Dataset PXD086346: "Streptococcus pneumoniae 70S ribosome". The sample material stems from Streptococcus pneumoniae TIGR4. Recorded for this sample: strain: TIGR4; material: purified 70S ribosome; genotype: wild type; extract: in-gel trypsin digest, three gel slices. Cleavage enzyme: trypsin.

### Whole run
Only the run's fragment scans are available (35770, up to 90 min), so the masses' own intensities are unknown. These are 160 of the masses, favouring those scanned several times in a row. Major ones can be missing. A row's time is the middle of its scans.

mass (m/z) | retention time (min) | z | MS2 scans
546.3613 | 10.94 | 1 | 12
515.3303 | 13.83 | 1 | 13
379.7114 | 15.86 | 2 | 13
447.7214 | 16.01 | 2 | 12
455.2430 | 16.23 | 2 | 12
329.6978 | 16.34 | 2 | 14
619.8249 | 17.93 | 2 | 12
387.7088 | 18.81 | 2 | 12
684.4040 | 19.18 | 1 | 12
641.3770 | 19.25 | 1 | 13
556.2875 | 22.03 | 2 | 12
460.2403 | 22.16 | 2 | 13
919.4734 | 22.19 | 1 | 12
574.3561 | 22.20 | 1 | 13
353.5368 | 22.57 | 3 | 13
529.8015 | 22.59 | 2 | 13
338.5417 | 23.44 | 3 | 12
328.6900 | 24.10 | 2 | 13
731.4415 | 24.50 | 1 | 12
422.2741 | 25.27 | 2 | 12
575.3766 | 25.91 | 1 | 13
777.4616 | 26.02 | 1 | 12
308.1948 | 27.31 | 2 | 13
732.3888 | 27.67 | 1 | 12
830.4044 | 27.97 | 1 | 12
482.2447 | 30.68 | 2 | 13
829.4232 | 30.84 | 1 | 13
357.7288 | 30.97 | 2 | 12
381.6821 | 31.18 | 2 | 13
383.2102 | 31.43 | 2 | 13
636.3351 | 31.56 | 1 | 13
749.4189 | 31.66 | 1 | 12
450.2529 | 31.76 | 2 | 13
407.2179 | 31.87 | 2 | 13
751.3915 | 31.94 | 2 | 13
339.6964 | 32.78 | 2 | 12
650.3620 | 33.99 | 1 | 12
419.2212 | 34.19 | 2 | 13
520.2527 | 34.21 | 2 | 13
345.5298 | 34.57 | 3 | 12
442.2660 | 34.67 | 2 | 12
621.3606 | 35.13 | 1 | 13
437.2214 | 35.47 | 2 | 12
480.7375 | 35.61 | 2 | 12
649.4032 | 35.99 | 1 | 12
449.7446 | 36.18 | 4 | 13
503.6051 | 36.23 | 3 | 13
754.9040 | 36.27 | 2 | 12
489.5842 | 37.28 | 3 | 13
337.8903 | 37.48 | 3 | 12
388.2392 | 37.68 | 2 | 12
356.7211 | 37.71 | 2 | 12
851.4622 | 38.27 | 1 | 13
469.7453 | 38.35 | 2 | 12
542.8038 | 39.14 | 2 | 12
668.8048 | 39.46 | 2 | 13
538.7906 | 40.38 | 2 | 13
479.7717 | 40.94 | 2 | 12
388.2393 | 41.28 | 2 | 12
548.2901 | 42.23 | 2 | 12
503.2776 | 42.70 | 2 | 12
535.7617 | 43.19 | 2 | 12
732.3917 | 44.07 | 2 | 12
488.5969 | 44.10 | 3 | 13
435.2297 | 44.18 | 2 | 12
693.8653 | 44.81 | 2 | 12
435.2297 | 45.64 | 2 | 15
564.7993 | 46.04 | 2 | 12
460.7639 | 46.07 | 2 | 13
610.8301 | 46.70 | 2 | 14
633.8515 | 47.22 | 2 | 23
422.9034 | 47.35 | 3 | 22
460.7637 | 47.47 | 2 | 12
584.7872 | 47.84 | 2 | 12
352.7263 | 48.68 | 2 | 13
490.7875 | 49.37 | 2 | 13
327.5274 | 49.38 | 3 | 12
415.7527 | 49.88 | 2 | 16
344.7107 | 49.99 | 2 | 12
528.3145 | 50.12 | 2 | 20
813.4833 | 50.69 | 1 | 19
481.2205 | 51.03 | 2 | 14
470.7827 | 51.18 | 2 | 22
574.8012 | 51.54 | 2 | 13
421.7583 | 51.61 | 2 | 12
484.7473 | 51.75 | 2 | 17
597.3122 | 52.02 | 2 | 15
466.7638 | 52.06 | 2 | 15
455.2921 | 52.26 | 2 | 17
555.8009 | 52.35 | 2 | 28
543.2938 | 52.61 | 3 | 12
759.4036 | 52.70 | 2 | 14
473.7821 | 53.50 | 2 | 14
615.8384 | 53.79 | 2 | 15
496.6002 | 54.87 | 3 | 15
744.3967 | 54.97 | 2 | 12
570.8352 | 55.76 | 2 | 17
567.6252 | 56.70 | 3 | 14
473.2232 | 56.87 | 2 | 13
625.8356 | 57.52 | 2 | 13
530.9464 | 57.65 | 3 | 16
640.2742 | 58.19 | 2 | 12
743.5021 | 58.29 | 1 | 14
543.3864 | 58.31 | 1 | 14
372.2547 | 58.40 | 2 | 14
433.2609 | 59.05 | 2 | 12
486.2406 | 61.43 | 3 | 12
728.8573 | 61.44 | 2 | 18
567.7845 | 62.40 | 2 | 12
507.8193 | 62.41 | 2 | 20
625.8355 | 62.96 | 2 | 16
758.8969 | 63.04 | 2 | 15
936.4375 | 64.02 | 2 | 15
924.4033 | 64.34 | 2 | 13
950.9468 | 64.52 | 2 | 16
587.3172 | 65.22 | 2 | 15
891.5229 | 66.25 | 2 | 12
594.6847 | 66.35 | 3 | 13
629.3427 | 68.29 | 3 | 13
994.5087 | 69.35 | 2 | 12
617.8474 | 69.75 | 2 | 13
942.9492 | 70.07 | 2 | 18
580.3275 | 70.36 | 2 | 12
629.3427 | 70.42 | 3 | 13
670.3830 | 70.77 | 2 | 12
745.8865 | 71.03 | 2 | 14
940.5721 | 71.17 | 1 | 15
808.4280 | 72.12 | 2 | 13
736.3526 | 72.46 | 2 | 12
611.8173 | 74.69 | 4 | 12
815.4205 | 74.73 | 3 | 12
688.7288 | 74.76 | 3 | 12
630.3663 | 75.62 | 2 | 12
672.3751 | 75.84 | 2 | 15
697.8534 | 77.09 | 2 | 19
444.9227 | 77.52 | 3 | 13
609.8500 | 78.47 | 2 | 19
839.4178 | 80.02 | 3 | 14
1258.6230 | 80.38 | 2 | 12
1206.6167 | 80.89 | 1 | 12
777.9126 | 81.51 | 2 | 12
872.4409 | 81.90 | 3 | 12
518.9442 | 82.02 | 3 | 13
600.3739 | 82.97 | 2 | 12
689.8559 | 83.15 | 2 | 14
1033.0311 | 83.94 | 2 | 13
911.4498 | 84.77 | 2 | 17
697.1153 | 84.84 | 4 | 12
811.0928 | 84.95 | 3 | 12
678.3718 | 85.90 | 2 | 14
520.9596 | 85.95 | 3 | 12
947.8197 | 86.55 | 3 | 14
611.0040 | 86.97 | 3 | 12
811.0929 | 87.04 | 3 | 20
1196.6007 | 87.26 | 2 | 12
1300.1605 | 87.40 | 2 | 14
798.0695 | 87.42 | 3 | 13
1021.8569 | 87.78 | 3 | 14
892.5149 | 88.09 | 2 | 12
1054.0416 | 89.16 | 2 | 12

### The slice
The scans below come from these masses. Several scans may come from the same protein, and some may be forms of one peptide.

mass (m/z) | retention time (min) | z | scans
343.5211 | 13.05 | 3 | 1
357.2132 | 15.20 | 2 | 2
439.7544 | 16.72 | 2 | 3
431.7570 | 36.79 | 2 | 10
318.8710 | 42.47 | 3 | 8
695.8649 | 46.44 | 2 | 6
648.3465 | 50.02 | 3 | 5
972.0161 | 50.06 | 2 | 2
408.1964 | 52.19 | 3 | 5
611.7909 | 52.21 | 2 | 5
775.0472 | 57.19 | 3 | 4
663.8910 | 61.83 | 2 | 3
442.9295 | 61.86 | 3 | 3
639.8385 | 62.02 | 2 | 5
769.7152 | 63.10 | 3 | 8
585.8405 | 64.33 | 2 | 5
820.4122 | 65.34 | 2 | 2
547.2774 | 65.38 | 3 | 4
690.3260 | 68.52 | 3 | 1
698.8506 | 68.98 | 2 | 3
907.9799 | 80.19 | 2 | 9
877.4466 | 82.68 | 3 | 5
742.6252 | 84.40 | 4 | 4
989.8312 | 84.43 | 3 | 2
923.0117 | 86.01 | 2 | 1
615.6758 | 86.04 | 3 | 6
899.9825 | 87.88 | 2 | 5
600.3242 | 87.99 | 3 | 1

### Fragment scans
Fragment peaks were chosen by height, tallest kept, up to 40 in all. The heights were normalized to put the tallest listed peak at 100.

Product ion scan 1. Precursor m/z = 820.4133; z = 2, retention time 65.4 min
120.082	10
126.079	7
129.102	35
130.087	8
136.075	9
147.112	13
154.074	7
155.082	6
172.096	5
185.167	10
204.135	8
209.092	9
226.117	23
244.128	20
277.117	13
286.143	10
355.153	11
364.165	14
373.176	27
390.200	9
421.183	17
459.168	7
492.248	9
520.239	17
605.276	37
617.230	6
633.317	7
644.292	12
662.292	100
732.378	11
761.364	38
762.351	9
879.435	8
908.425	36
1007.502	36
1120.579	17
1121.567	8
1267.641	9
Best match: DKEFIVFVGPSGC(cam)GK (confidence 99%)
Source protein: Sugar ABC transporter, ATP-binding protein (msmK, A0A0H2UQW6)
Explained peaks: 147.112 y1 | 204.135 y2 | 364.165 y3 | 421.183 y4 | 605.276 y6 | 662.292 y7 | 761.364 y8 | 908.425 y9 | 1007.502 y10 | 1120.579 y11 | 1267.641 y12 | 244.128 b2 | 373.176 b3 | 520.239 b4 | 633.317 b5 | 732.378 b6 | 129.102 y1-H2O | 130.087 y1-NH3 | 644.292 y7-H2O | 226.117 b2-H2O | 492.248 a4 | 155.082 GP internal | 277.117 EF internal | 390.200 EFI internal | 459.168 PSGC(cam)G internal | 120.082 imm(F)

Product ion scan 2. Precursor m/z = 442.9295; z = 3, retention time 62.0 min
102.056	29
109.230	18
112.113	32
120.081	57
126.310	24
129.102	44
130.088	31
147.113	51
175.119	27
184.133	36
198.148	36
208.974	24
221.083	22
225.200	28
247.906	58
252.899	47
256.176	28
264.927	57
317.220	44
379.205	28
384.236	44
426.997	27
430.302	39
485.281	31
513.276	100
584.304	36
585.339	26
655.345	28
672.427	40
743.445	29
Best match: RVQEAAEILGLK (confidence 99%)
Source protein: Sugar ABC transporter, ATP-binding protein (msmK, A0A0H2UQW6)
Explained peaks: 147.113 y1 | 317.220 y3 | 430.302 y4 | 672.427 y6 | 256.176 b2 | 384.236 b3 | 513.276 b4 | 655.345 b6 | 129.102 y1-H2O | 130.088 y1-NH3 | 120.081 b2-NH3++ | 485.281 a4 | 102.056 imm(E)

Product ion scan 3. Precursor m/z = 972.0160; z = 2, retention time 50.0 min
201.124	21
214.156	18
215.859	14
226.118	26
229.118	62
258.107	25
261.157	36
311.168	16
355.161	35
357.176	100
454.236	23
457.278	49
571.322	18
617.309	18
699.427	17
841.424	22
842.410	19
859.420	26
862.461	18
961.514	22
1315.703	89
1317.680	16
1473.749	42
Best match: VEQIGTPQEVYKNPVNK (confidence 99%)
Source protein: Sugar ABC transporter, ATP-binding protein (msmK, A0A0H2UQW6)
Explained peaks: 261.157 y2 | 457.278 y4 | 571.322 y5 | 699.427 y6 | 1315.703 y11 | 1473.749 y13 | 229.118 b2 | 357.176 b3 | 201.124 a2 | 226.118 PQ internal | 258.107 EQ internal | 355.161 PQE internal

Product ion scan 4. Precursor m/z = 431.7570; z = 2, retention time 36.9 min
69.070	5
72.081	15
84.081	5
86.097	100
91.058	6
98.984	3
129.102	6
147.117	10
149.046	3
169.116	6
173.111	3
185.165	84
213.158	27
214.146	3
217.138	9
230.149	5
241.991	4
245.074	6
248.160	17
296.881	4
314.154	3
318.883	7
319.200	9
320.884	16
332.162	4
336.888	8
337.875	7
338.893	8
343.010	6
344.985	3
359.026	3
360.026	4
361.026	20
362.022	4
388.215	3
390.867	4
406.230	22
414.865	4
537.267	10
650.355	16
Best match: IVIMSATK (confidence 99%)
Source protein: Sugar ABC transporter, ATP-binding protein (msmK, A0A0H2UQW6)
Explained peaks: 248.160 y2 | 319.200 y3 | 406.230 y4 | 537.267 y5 | 650.355 y6 | 213.158 b2 | 129.102 y1-H2O | 230.149 y2-H2O | 388.215 y4-H2O | 185.165 a2 | 314.154 IMS-H2O internal | 332.162 IMS internal | 72.081 imm(V) | 84.081 imm(K-NH3) | 86.097 imm(L/I)

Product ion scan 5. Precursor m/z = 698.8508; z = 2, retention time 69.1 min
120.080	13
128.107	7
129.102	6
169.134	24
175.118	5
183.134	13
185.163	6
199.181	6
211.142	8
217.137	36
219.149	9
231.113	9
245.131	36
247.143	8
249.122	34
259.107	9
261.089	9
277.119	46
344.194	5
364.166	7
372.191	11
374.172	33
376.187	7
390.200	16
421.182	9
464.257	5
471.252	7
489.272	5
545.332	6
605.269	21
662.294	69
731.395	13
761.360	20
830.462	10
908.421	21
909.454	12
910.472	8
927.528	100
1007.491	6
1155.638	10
Compared with scan 1, this peptide measures about 243.12 Da lighter. Shared peaks include that scan's y3, y4, y6, y7, y8, y9 and y10. Shifted by that mass: scan 1's b4 to 277.119 (b2 here), b5 to 390.200 (b3 here).
Best match: EFIVFVGPSGC(cam)GK (confidence 99%)
Source protein: Sugar ABC transporter, ATP-binding protein (msmK, A0A0H2UQW6)
Explained peaks: 364.166 y3 | 421.182 y4 | 605.269 y6 | 662.294 y7 | 761.360 y8 | 908.421 y9 | 1007.491 y10 | 277.119 b2 | 390.200 b3 | 489.272 b4 | 129.102 y1-H2O | 259.107 b2-H2O | 372.191 b3-H2O | 471.252 b4-H2O | 249.122 a2 | 219.149 VF-CO internal | 247.143 VF internal | 120.080 imm(F)

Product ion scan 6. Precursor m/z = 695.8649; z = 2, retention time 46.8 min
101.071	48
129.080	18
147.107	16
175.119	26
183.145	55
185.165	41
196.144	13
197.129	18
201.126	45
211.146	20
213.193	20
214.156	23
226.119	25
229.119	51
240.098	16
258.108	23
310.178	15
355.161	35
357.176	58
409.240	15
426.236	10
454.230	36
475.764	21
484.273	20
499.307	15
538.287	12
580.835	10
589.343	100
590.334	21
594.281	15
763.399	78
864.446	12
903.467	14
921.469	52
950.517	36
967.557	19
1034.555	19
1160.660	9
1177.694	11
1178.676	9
Compared with scan 3, this peptide measures about 552.30 Da lighter. Shared peaks include that scan's b2 and b3. Shifted by that mass: that scan's y11 to 763.399 (y6 here).
Best match: VEQIGTPQEVYK (confidence 99%)
Source protein: Sugar ABC transporter, ATP-binding protein (msmK, A0A0H2UQW6)
Explained peaks: 310.178 y2 | 409.240 y3 | 538.287 y4 | 763.399 y6 | 864.446 y7 | 921.469 y8 | 1034.555 y9 | 229.119 b2 | 357.176 b3 | 903.467 y8-H2O | 201.126 a2 | 355.161 PQE internal | 454.230 PQEV internal | 101.071 imm(Q)

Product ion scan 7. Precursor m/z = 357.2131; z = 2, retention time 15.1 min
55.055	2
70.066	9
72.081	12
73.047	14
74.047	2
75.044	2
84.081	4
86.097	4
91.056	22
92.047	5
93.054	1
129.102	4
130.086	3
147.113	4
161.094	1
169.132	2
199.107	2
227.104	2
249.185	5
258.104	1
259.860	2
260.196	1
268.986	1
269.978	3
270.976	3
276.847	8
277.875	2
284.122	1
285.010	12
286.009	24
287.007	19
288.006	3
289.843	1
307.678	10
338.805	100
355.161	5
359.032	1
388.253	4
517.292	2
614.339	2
Best match: VPEGALK (confidence 99%)
Source protein: Sugar ABC transporter, ATP-binding protein (msmK, A0A0H2UQW6)
Explained peaks: 147.113 y1 | 260.196 y2 | 388.253 y4 | 517.292 y5 | 614.339 y6 | 307.678 y6++ | 129.102 y1-H2O | 130.086 y1-NH3 | 169.132 a2 | 70.066 imm(P) | 72.081 imm(V) | 84.081 imm(K-NH3) | 86.097 imm(L/I)

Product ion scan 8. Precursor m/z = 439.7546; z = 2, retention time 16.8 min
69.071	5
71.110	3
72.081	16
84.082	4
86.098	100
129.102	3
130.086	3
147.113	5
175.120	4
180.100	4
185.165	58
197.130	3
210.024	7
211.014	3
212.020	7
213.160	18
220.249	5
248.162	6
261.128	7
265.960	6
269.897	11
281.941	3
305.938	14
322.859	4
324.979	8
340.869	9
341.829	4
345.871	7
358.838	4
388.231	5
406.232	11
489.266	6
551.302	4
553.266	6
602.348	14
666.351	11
Compared with scan 4, the neutral mass is about 16.00 Da heavier. The peaks in common include that scan's b2, y2 and y4. Shifted by that mass: scan 4's y5 to 553.266, y6 to 666.351.
Best match: IVIM(ox)SATK (confidence 99%)
Source protein: Sugar ABC transporter, ATP-binding protein (msmK, A0A0H2UQW6)
Explained peaks: 147.113 y1 | 248.162 y2 | 406.232 y4 | 553.266 y5 | 666.351 y6 | 213.160 b2 | 129.102 y1-H2O | 130.086 y1-NH3 | 489.266 y5-CH4SO | 602.348 y6-CH4SO | 185.165 a2 | 261.128 IM(ox) internal | 72.081 imm(V) | 84.082 imm(K-NH3) | 86.098 imm(L/I)

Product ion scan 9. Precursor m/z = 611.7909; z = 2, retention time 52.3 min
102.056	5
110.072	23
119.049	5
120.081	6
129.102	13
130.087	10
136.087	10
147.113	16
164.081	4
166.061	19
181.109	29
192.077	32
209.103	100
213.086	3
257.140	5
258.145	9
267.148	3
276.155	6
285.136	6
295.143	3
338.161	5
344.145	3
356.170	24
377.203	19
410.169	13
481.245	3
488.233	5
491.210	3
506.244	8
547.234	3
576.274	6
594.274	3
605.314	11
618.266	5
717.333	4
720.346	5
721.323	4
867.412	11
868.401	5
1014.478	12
Best match: AHFFDVETEK (confidence 99%)
Source protein: Sugar ABC transporter, ATP-binding protein (msmK, A0A0H2UQW6)
Explained peaks: 147.113 y1 | 276.155 y2 | 377.203 y3 | 506.244 y4 | 605.314 y5 | 720.346 y6 | 867.412 y7 | 1014.478 y8 | 576.274 y9++ | 209.103 b2 | 356.170 b3 | 618.266 b5 | 717.333 b6 | 129.102 y1-H2O | 130.087 y1-NH3 | 258.145 y2-H2O | 488.233 y4-H2O | 338.161 b3-H2O | 181.109 a2 | 257.140 HF-CO internal | 267.148 FF-CO internal | 285.136 HF internal | 295.143 FF internal | 344.145 DVE internal | 410.169 FFD internal | 491.210 FDVE internal | 547.234 HFFD internal | 102.056 imm(E) | 110.072 imm(H) | 120.081 imm(F)

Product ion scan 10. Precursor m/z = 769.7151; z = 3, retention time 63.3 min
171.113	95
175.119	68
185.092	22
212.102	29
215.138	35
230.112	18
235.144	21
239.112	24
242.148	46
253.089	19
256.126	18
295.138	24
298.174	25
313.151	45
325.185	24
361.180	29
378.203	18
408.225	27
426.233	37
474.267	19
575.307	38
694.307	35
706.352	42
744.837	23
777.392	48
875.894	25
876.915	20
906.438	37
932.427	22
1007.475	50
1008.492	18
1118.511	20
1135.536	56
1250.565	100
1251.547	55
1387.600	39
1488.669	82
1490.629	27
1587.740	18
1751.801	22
Best match: IGATTIYVTHDQTEAMTLADR (confidence 99%)
Source protein: Sugar ABC transporter, ATP-binding protein (msmK, A0A0H2UQW6)
Explained peaks: 175.119 y1 | 361.180 y3 | 474.267 y4 | 575.307 y5 | 706.352 y6 | 777.392 y7 | 906.438 y8 | 1007.475 y9 | 1135.536 y10 | 1250.565 y11 | 1387.600 y12 | 694.307 y12++ | 1488.669 y13 | 744.837 y13++ | 1587.740 y14 | 875.894 y15++ | 171.113 b2 | 242.148 b3 | 1118.511 y10-NH3 | 325.185 b4-H2O | 426.233 b5-H2O | 212.102 QT-H2O internal | 215.138 TI internal | 230.112 QT internal | 239.112 TH internal | 378.203 TIY internal

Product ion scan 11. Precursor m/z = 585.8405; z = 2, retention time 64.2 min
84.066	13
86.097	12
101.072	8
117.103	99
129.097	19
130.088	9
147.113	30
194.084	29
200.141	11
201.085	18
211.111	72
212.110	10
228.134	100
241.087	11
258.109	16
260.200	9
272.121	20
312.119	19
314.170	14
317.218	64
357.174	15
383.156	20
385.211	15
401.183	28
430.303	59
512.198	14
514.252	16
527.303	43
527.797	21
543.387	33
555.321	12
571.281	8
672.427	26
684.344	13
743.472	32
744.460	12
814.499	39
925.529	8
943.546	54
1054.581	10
Relative to scan 2, the neutral mass is about 156.10 Da lighter. Recurring here: scan 2's y1, y3, y4 and y6. Moved by the same mass: scan 2's b3 to 228.134 (b2 here), b4 to 357.174 (b3 here).
Best match: VQEAAEILGLK (confidence 99%)
Source protein: Sugar ABC transporter, ATP-binding protein (msmK, A0A0H2UQW6)
Explained peaks: 147.113 y1 | 260.200 y2 | 317.218 y3 | 430.303 y4 | 543.387 y5 | 672.427 y6 | 743.472 y7 | 814.499 y8 | 943.546 y9 | 228.134 b2 | 357.174 b3 | 130.088 y1-NH3 | 925.529 y9-H2O | 1054.581 y10-NH3 | 527.303 y10-H2O++ | 527.797 y10-NH3++ | 211.111 b2-NH3 | 200.141 a2 | 201.085 EA internal | 258.109 QE internal | 314.170 AEI internal | 385.211 AAEI internal | 86.097 imm(L/I) | 101.072 imm(Q)

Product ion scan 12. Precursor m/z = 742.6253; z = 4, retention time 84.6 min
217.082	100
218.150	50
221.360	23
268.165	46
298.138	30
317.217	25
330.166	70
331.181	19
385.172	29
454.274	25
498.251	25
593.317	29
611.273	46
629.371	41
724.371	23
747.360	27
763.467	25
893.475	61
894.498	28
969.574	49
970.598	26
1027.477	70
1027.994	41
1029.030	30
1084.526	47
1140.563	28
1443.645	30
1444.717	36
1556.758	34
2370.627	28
Best match: ATISVSELLGSESHLYC(cam)QVGKDEFVAK (confidence 60%)
Source protein: Sugar ABC transporter, ATP-binding protein (msmK, A0A0H2UQW6), if the peptide is right
Explained peaks: 218.150 y2 | 317.217 y3 | 593.317 y5 | 893.475 y8 | 1556.758 y13 | 1027.477 y18++ | 1140.563 y20++ | 268.165 b3-H2O | 454.274 b5-H2O | 330.166 SEL internal

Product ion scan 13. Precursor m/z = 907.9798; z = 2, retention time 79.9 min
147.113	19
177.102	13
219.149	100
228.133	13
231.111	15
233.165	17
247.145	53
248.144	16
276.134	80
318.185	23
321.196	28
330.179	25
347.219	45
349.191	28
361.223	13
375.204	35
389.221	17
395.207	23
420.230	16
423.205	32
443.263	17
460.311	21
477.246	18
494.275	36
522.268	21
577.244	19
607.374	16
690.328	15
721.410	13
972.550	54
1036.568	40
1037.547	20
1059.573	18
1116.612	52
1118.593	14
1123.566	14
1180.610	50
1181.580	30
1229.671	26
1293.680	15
Best match: FVAGFIGSPAM(ox)NFITVK (confidence 99%)
Source protein: Sugar ABC transporter, ATP-binding protein (msmK, A0A0H2UQW6)
Explained peaks: 147.113 y1 | 460.311 y4 | 607.374 y5 | 721.410 y6 | 1036.568 y9 | 1123.566 y10 | 1180.610 y11 | 1293.680 y12 | 247.145 b2 | 318.185 b3 | 375.204 b4 | 522.268 b5 | 972.550 y9-CH4SO | 219.149 a2 | 494.275 a5 | 228.133 VAG internal | 276.134 AGF internal | 389.221 AGFI internal | 577.244 PAM(ox)NF internal | 690.328 PAM(ox)NFI internal

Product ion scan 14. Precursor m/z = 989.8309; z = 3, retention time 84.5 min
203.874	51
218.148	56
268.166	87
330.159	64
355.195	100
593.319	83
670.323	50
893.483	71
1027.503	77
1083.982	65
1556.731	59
Best match: ATISVSELLGSESHLYC(cam)QVGKDEFVAK (confidence 60%)
Source protein: Sugar ABC transporter, ATP-binding protein (msmK, A0A0H2UQW6), if the peptide is right
Explained peaks: 218.148 y2 | 593.319 y5 | 893.483 y8 | 1027.503 y18++ | 268.166 b3-H2O | 355.195 b4-H2O

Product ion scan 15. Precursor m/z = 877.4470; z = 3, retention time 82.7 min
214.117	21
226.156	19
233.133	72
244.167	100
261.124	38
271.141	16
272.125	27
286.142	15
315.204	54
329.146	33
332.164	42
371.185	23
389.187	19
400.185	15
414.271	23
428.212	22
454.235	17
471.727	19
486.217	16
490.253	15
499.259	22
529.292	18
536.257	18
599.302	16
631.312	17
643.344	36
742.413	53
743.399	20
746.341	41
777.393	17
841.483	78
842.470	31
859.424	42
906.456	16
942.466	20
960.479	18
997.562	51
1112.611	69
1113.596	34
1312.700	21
Best match: M(ox)IAGLEDITEGTASIDGVVVNDVAPK (confidence 99%)
Source protein: Sugar ABC transporter, ATP-binding protein (msmK, A0A0H2UQW6)
Explained peaks: 244.167 y2 | 315.204 y3 | 414.271 y4 | 529.292 y5 | 643.344 y6 | 742.413 y7 | 841.483 y8 | 997.562 y10 | 1112.611 y11 | 1312.700 y13 | 261.124 b2 | 332.164 b3 | 389.187 b4 | 631.312 b6 | 746.341 b7 | 859.424 b8 | 960.479 b9 | 226.156 y2-H2O | 942.466 b9-H2O | 233.133 a2 | 214.117 VN internal | 272.125 DGV internal | 286.142 IDG internal | 329.146 VND internal | 400.185 NDVA internal | 428.212 VVND internal

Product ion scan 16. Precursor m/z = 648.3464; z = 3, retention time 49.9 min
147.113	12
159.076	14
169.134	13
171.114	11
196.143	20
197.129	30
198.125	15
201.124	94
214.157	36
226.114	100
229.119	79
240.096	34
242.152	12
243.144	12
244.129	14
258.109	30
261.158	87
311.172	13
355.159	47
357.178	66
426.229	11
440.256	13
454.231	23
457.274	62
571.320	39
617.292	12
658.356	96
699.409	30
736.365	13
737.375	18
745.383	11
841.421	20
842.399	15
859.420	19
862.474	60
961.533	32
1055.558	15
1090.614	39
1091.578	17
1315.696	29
The same neutral mass as scan 3, at another charge and at about the same time. Shared peaks include scan 3's b2, b3, y2, y4, y5 and y11.
Best match: VEQIGTPQEVYKNPVNK (confidence 99%)
Source protein: Sugar ABC transporter, ATP-binding protein (msmK, A0A0H2UQW6)
Explained peaks: 147.113 y1 | 261.158 y2 | 457.274 y4 | 571.320 y5 | 699.409 y6 | 862.474 y7 | 961.533 y8 | 1315.696 y11 | 658.356 y11++ | 737.375 y13++ | 229.119 b2 | 357.178 b3 | 243.144 y2-H2O | 244.129 y2-NH3 | 440.256 y4-NH3 | 201.124 a2 | 159.076 GT internal | 169.134 PV-CO internal | 171.114 IG internal | 197.129 PV internal | 240.096 EQ-H2O internal | 258.109 EQ internal | 311.172 NPV internal | 355.159 PQE internal | 454.231 PQEV internal | 617.292 PQEVY internal | 745.383 PQEVYK internal

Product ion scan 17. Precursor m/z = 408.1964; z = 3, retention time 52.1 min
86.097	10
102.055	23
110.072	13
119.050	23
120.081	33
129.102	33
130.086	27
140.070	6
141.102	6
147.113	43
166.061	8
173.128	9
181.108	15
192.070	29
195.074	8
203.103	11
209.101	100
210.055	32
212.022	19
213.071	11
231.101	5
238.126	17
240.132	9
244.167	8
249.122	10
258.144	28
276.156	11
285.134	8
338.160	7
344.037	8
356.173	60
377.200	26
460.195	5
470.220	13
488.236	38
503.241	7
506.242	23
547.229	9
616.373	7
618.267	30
Same neutral mass as scan 9, in a different charge state and at about the same time. Recurring here: that scan's b2, b3, b5, y1, y2, y3 and y4.
Best match: AHFFDVETEK (confidence 99%)
Source protein: Sugar ABC transporter, ATP-binding protein (msmK, A0A0H2UQW6)
Explained peaks: 147.113 y1 | 276.156 y2 | 377.200 y3 | 506.242 y4 | 209.101 b2 | 356.173 b3 | 503.241 b4 | 618.267 b5 | 129.102 y1-H2O | 130.086 y1-NH3 | 258.144 y2-H2O | 488.236 y4-H2O | 338.160 b3-H2O | 181.108 a2 | 285.134 HF internal | 547.229 HFFD internal | 102.055 imm(E) | 110.072 imm(H) | 120.081 imm(F)

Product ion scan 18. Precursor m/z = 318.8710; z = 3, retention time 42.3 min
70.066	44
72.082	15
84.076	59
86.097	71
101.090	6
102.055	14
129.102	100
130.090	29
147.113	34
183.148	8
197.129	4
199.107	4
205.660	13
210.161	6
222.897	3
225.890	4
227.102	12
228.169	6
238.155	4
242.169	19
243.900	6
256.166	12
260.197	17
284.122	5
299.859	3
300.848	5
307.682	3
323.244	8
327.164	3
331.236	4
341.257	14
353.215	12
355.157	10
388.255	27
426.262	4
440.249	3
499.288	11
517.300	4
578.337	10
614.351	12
Against scan 7, the neutral mass is about 241.18 Da heavier. The peaks in common include that scan's y1, y2, y4, y5, y6 and y6++.
Best match: LKVPEGALK (confidence 99%)
Source protein: Sugar ABC transporter, ATP-binding protein (msmK, A0A0H2UQW6)
Explained peaks: 147.113 y1 | 260.197 y2 | 331.236 y3 | 388.255 y4 | 517.300 y5 | 614.351 y6 | 307.682 y6++ | 341.257 b3 | 129.102 y1-H2O | 499.288 y5-H2O | 323.244 b3-H2O | 197.129 VP internal | 199.107 PE-CO internal | 227.102 PE internal | 228.169 KV internal | 70.066 imm(P) | 72.082 imm(V) | 86.097 imm(L/I) | 102.055 imm(E)

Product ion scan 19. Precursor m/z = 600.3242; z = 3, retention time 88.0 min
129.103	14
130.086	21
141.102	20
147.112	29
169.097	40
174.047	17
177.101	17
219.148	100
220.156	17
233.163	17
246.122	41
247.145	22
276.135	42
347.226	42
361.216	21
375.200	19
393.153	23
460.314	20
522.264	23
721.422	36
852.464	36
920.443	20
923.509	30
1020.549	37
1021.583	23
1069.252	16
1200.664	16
Relative to scan 13, the neutral mass is about 15.99 Da lighter. Recurring here: that scan's b2, b4, b5, y1, y4 and y6.
Best match: FVAGFIGSPAMNFITVK (confidence 99%)
Source protein: Sugar ABC transporter, ATP-binding protein (msmK, A0A0H2UQW6)
Explained peaks: 147.112 y1 | 347.226 y3 | 460.314 y4 | 721.422 y6 | 361.216 y6++ | 852.464 y7 | 923.509 y8 | 1020.549 y9 | 247.145 b2 | 375.200 b4 | 522.264 b5 | 129.103 y1-H2O | 130.086 y1-NH3 | 219.148 a2 | 141.102 PA-CO internal | 169.097 PA internal | 276.135 AGF internal

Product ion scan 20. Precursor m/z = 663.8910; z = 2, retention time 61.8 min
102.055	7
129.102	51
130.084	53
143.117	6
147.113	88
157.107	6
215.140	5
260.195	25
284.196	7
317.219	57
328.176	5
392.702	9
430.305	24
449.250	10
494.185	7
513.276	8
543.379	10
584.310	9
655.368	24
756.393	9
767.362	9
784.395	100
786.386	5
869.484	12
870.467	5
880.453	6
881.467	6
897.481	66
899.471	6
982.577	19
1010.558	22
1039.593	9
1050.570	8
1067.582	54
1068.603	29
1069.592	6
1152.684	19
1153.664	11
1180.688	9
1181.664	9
Same neutral mass as scan 2, in a different charge state and at about the same time. The peaks in common include scan 2's b4, y1, y3 and y4.
Best match: RVQEAAEILGLK (confidence 99%)
Source protein: Sugar ABC transporter, ATP-binding protein (msmK, A0A0H2UQW6)
Explained peaks: 147.113 y1 | 260.195 y2 | 317.219 y3 | 430.305 y4 | 543.379 y5 | 513.276 b4 | 584.310 b5 | 328.176 b6++ | 784.395 b7 | 392.702 b7++ | 897.481 b8 | 449.250 b8++ | 1010.558 b9 | 1067.582 b10 | 1180.688 b11 | 129.102 y1-H2O | 130.084 y1-NH3 | 1152.684 y11-H2O | 1153.664 y11-NH3 | 767.362 b7-NH3 | 880.453 b8-NH3 | 1050.570 b10-NH3 | 869.484 a8 | 1039.593 a10 | 655.368 precursor-NH3++ | 284.196 ILG internal | 102.055 imm(E)

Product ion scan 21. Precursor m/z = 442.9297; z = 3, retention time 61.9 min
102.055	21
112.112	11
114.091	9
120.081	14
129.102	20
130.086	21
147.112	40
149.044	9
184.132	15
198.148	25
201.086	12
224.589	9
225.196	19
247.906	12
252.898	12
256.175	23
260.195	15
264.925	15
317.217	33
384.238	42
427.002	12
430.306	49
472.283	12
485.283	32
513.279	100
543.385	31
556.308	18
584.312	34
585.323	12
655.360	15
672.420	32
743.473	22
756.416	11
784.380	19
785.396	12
Same neutral mass as scan 20, in a different charge state and at about the same time. The peaks in common include scan 20's b4, b5, b7, y1, y2, y3, y4 and y5.
Best match: RVQEAAEILGLK (confidence 99%)
Source protein: Sugar ABC transporter, ATP-binding protein (msmK, A0A0H2UQW6)
Explained peaks: 147.112 y1 | 260.195 y2 | 317.217 y3 | 430.306 y4 | 543.385 y5 | 672.420 y6 | 743.473 y7 | 472.283 y9++ | 256.175 b2 | 384.238 b3 | 513.279 b4 | 584.312 b5 | 655.360 b6 | 784.380 b7 | 129.102 y1-H2O | 130.086 y1-NH3 | 120.081 b2-NH3++ | 485.283 a4 | 201.086 EA internal | 102.055 imm(E)

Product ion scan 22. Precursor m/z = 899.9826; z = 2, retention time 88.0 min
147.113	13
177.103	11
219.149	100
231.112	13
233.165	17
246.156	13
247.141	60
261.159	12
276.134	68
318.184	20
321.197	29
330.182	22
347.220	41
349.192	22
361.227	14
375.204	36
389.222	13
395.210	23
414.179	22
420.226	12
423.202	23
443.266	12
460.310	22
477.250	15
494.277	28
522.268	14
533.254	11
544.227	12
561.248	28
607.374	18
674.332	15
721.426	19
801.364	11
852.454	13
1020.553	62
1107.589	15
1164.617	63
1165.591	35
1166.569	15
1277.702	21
Same neutral mass as scan 19, in a different charge state and at about the same time. Shared peaks include scan 19's b2, b4, b5, y1, y4, y6, y7 and y9.
Best match: FVAGFIGSPAMNFITVK (confidence 99%)
Source protein: Sugar ABC transporter, ATP-binding protein (msmK, A0A0H2UQW6)
Explained peaks: 147.113 y1 | 460.310 y4 | 607.374 y5 | 721.426 y6 | 852.454 y7 | 1020.553 y9 | 1107.589 y10 | 1164.617 y11 | 1277.702 y12 | 247.141 b2 | 318.184 b3 | 375.204 b4 | 522.268 b5 | 219.149 a2 | 494.277 a5 | 233.165 FI-CO internal | 261.159 FI internal | 276.134 AGF internal | 414.179 PAMN internal | 561.248 PAMNF internal | 674.332 PAMNFI internal

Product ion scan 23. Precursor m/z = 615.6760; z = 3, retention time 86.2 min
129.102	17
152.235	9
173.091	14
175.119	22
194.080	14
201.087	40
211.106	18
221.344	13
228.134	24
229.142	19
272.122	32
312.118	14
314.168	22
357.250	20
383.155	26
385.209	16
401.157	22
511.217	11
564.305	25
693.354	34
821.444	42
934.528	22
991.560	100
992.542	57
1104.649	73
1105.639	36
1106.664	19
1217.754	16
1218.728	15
Relative to scan 11, the neutral mass is about 674.34 Da heavier. The peaks in common include scan 11's b2. Moved by the same mass: scan 11's y1 to 821.444 (y6 here), y2 to 934.528 (y7 here), y3 to 991.560 (y8 here), y4 to 1104.649 (y9 here).
Best match: VQEAAEILGLKEFLER (confidence 99%)
Source protein: Sugar ABC transporter, ATP-binding protein (msmK, A0A0H2UQW6)
Explained peaks: 175.119 y1 | 564.305 y4 | 693.354 y5 | 821.444 y6 | 934.528 y7 | 991.560 y8 | 1104.649 y9 | 228.134 b2 | 211.106 b2-NH3 | 173.091 EA-CO internal | 201.087 EA internal | 272.122 EAA internal | 314.168 AEI internal | 385.209 AAEI internal

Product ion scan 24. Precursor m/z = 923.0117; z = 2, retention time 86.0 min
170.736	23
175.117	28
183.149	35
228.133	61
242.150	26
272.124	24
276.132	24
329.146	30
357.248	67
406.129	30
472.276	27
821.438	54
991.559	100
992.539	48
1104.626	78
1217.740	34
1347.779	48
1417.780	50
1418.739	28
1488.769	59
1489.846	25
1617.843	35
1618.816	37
The same neutral mass as scan 23, at another charge and at about the same time. Shared peaks include scan 23's b2, y1, y6, y8 and y9.
Best match: VQEAAEILGLKEFLER (confidence 90%)
Source protein: Sugar ABC transporter, ATP-binding protein (msmK, A0A0H2UQW6)
Explained peaks: 175.117 y1 | 821.438 y6 | 991.559 y8 | 1104.626 y9 | 1217.740 y10 | 1417.780 y12 | 1617.843 y14 | 228.133 b2 | 272.124 EAA internal

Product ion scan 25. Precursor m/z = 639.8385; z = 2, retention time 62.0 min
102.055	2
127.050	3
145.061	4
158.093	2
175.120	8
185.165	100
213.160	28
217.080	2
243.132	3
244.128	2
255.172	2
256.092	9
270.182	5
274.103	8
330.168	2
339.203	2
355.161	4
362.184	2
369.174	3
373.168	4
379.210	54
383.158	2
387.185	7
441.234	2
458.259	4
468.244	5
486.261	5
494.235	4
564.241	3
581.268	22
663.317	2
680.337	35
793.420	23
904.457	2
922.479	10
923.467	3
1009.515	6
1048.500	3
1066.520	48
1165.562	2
Best match: LVGSEIVSDGFR (confidence 99%)
Source protein: Sugar ABC transporter, ATP-binding protein (msmK, A0A0H2UQW6)
Explained peaks: 175.120 y1 | 379.210 y3 | 494.235 y4 | 581.268 y5 | 680.337 y6 | 793.420 y7 | 922.479 y8 | 1066.520 y10 | 213.160 b2 | 270.182 b3 | 486.261 b5 | 158.093 y1-NH3 | 362.184 y3-NH3 | 564.241 y5-NH3 | 663.317 y6-NH3 | 904.457 y8-H2O | 1048.500 y10-H2O | 339.203 b4-H2O | 468.244 b5-H2O | 185.165 a2 | 458.259 a5 | 127.050 GS-H2O internal | 145.061 GS internal | 217.080 SE internal | 244.128 VGS internal | 256.092 GSE-H2O internal | 274.103 GSE internal | 330.168 SEI internal | 387.185 GSEI internal | 102.055 imm(E)

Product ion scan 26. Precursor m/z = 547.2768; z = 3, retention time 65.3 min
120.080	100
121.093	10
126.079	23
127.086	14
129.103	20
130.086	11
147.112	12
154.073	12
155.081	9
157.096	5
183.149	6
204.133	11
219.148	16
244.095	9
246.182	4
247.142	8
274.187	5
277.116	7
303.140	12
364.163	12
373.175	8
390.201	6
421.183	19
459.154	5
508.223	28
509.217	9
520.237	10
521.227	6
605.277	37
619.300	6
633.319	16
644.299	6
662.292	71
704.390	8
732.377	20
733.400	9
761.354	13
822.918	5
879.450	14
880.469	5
The same neutral mass as scan 1, in a different charge state and at about the same time. The peaks in common include scan 1's b6, y1, y2, y3, y4, y6, y7 and y8.
Best match: DKEFIVFVGPSGC(cam)GK (confidence 99%)
Source protein: Sugar ABC transporter, ATP-binding protein (msmK, A0A0H2UQW6)
Explained peaks: 147.112 y1 | 204.133 y2 | 364.163 y3 | 421.183 y4 | 508.223 y5 | 605.277 y6 | 303.140 y6++ | 662.292 y7 | 761.354 y8 | 373.175 b3 | 520.237 b4 | 633.319 b5 | 732.377 b6 | 879.450 b7 | 129.103 y1-H2O | 130.086 y1-NH3 | 704.390 a6 | 127.086 GP-CO internal | 155.081 GP internal | 157.096 VG internal | 219.148 VF-CO internal | 247.142 VF internal | 277.116 EF internal | 390.201 EFI internal | 120.080 imm(F)

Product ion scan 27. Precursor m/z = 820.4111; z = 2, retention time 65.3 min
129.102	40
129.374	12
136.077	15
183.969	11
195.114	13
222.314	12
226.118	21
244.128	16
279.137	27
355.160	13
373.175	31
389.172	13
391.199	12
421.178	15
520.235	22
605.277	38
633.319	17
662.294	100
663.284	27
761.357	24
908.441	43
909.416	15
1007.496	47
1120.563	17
Same neutral mass as scan 26, at another charge and at about the same time. Shared peaks include that scan's b3, b4, b5, y4, y6, y7 and y8.
Best match: DKEFIVFVGPSGC(cam)GK (confidence 99%)
Source protein: Sugar ABC transporter, ATP-binding protein (msmK, A0A0H2UQW6)
Explained peaks: 421.178 y4 | 605.277 y6 | 662.294 y7 | 761.357 y8 | 908.441 y9 | 1007.496 y10 | 1120.563 y11 | 244.128 b2 | 373.175 b3 | 520.235 b4 | 633.319 b5 | 129.102 y1-H2O | 226.118 b2-H2O | 355.160 b3-H2O

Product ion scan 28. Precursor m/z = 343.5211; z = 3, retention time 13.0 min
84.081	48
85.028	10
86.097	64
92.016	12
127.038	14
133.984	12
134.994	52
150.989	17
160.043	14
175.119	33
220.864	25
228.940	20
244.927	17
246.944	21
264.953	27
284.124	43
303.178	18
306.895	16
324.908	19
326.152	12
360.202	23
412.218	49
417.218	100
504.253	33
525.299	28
Best match: KPADLSGGQR (confidence 99%)
Source protein: Sugar ABC transporter, ATP-binding protein (msmK, A0A0H2UQW6)
Explained peaks: 175.119 y1 | 303.178 y2 | 360.202 y3 | 417.218 y4 | 504.253 y5 | 412.218 b4 | 525.299 b5 | 284.124 PAD internal | 84.081 imm(K-NH3) | 86.097 imm(L/I)

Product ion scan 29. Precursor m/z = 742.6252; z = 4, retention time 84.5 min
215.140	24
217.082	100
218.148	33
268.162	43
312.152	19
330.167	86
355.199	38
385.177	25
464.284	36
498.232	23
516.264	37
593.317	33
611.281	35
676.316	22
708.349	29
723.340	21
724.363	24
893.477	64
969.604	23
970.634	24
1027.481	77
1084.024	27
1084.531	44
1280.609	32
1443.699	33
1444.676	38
Best match: ATISVSELLGSESHLYC(cam)QVGKDEFVAK (confidence 90%)
Source protein: Sugar ABC transporter, ATP-binding protein (msmK, A0A0H2UQW6)
Explained peaks: 218.148 y2 | 464.284 y4 | 593.317 y5 | 708.349 y6 | 893.477 y8 | 1280.609 y11 | 1443.699 y12 | 1027.481 y18++ | 1084.024 y19++ | 268.162 b3-H2O | 355.199 b4-H2O | 215.140 TI internal | 217.082 SE internal | 312.152 SEL-H2O internal | 330.167 SEL internal | 1084.531 y19++ M+1

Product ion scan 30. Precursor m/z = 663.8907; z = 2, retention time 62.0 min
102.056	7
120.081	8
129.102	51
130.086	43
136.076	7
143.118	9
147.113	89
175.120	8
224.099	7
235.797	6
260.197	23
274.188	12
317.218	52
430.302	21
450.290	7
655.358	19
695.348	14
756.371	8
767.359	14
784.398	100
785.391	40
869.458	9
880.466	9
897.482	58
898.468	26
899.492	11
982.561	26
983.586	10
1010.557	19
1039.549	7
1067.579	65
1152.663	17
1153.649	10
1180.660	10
Same neutral mass as scan 2, at another charge and at about the same time. The peaks in common include that scan's b6, y1, y3 and y4.
Best match: RVQEAAEILGLK (confidence 99%)
Source protein: Sugar ABC transporter, ATP-binding protein (msmK, A0A0H2UQW6)
Explained peaks: 147.113 y1 | 260.197 y2 | 317.218 y3 | 430.302 y4 | 655.358 b6 | 784.398 b7 | 897.482 b8 | 1010.557 b9 | 1067.579 b10 | 1180.660 b11 | 129.102 y1-H2O | 130.086 y1-NH3 | 1152.663 y11-H2O | 1153.649 y11-NH3 | 767.359 b7-NH3 | 880.466 b8-NH3 | 982.561 a9 | 102.056 imm(E)

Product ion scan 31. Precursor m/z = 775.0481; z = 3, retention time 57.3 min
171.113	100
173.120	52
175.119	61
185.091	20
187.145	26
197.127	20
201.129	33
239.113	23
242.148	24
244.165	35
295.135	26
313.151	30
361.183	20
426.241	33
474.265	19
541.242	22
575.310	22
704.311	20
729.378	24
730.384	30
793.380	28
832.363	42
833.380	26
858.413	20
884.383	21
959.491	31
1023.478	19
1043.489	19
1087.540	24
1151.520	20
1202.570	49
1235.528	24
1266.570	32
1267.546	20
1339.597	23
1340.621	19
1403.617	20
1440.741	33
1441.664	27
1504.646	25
Compared with scan 10, this peptide measures about 16.00 Da heavier. Recurring here: scan 10's b2, b3, y1, y3, y4 and y5. Moved by the same mass: that scan's y7 to 793.380, y9 to 1023.478, y10 to 1151.520, y11 to 1266.570, y12 to 1403.617.
Best match: IGATTIYVTHDQTEAM(ox)TLADR (confidence 99%)
Source protein: Sugar ABC transporter, ATP-binding protein (msmK, A0A0H2UQW6)
Explained peaks: 175.119 y1 | 361.183 y3 | 474.265 y4 | 575.310 y5 | 793.380 y7 | 1023.478 y9 | 1151.520 y10 | 1266.570 y11 | 1403.617 y12 | 1504.646 y13 | 171.113 b2 | 242.148 b3 | 1087.540 y10-CH4SO | 426.241 b5-H2O

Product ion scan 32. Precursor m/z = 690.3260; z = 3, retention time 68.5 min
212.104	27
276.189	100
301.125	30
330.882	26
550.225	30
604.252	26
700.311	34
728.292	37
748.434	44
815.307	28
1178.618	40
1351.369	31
Best match: YPNSEHYSVEDFNLNIK (confidence 60%)
Source protein: Sugar ABC transporter, ATP-binding protein (msmK, A0A0H2UQW6), if the peptide is right
Explained peaks: 748.434 y6 | 1178.618 y10 | 728.292 b6

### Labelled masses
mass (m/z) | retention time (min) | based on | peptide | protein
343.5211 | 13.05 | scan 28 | KPADLSGGQR | msmK
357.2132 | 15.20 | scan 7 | VPEGALK | msmK
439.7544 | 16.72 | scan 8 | IVIM(ox)SATK | msmK
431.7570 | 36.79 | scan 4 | IVIMSATK | msmK
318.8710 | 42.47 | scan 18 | LKVPEGALK | msmK
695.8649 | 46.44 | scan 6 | VEQIGTPQEVYK | msmK
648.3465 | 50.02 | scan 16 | VEQIGTPQEVYKNPVNK | msmK
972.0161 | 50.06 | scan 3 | VEQIGTPQEVYKNPVNK | msmK
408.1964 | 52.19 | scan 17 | AHFFDVETEK | msmK
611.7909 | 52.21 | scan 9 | AHFFDVETEK | msmK
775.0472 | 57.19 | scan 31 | IGATTIYVTHDQTEAM(ox)TLADR | msmK
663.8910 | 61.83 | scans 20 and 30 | RVQEAAEILGLK | msmK
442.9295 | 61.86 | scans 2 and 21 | RVQEAAEILGLK | msmK
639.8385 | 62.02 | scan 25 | LVGSEIVSDGFR | msmK
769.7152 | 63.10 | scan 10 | IGATTIYVTHDQTEAMTLADR | msmK
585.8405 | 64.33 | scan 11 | VQEAAEILGLK | msmK
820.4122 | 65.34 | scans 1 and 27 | DKEFIVFVGPSGC(cam)GK | msmK
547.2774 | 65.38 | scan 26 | DKEFIVFVGPSGC(cam)GK | msmK
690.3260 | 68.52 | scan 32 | YPNSEHYSVEDFNLNIK (uncertain) | msmK, if the peptide is right
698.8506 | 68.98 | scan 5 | EFIVFVGPSGC(cam)GK | msmK
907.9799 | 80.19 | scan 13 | FVAGFIGSPAM(ox)NFITVK | msmK
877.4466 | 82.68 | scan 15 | M(ox)IAGLEDITEGTASIDGVVVNDVAPK | msmK
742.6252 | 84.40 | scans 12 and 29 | ATISVSELLGSESHLYC(cam)QVGKDEFVAK | msmK
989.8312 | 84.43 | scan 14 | ATISVSELLGSESHLYC(cam)QVGKDEFVAK (uncertain) | msmK, if the peptide is right
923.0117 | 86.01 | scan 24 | VQEAAEILGLKEFLER | msmK
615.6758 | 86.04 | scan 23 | VQEAAEILGLKEFLER | msmK
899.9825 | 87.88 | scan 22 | FVAGFIGSPAMNFITVK | msmK
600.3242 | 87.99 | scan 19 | FVAGFIGSPAMNFITVK | msmK

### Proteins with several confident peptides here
- Scans 1, 2, 3, 4, 5, 6, 7, 8, 9, 10, 11, 13, 15, 16, 17, 18, 19, 20, 21, 22, 23, 24, 25, 26, 27, 28, 29, 30 and 31: 17 peptides of Sugar ABC transporter, ATP-binding protein (msmK, A0A0H2UQW6). These scans cover residues 30-44, 50-75, 115-141, 185-213, 224-278, 316-342 and 364-373 of its 376 residues. Scans 12, 14 and 32 may belong here too.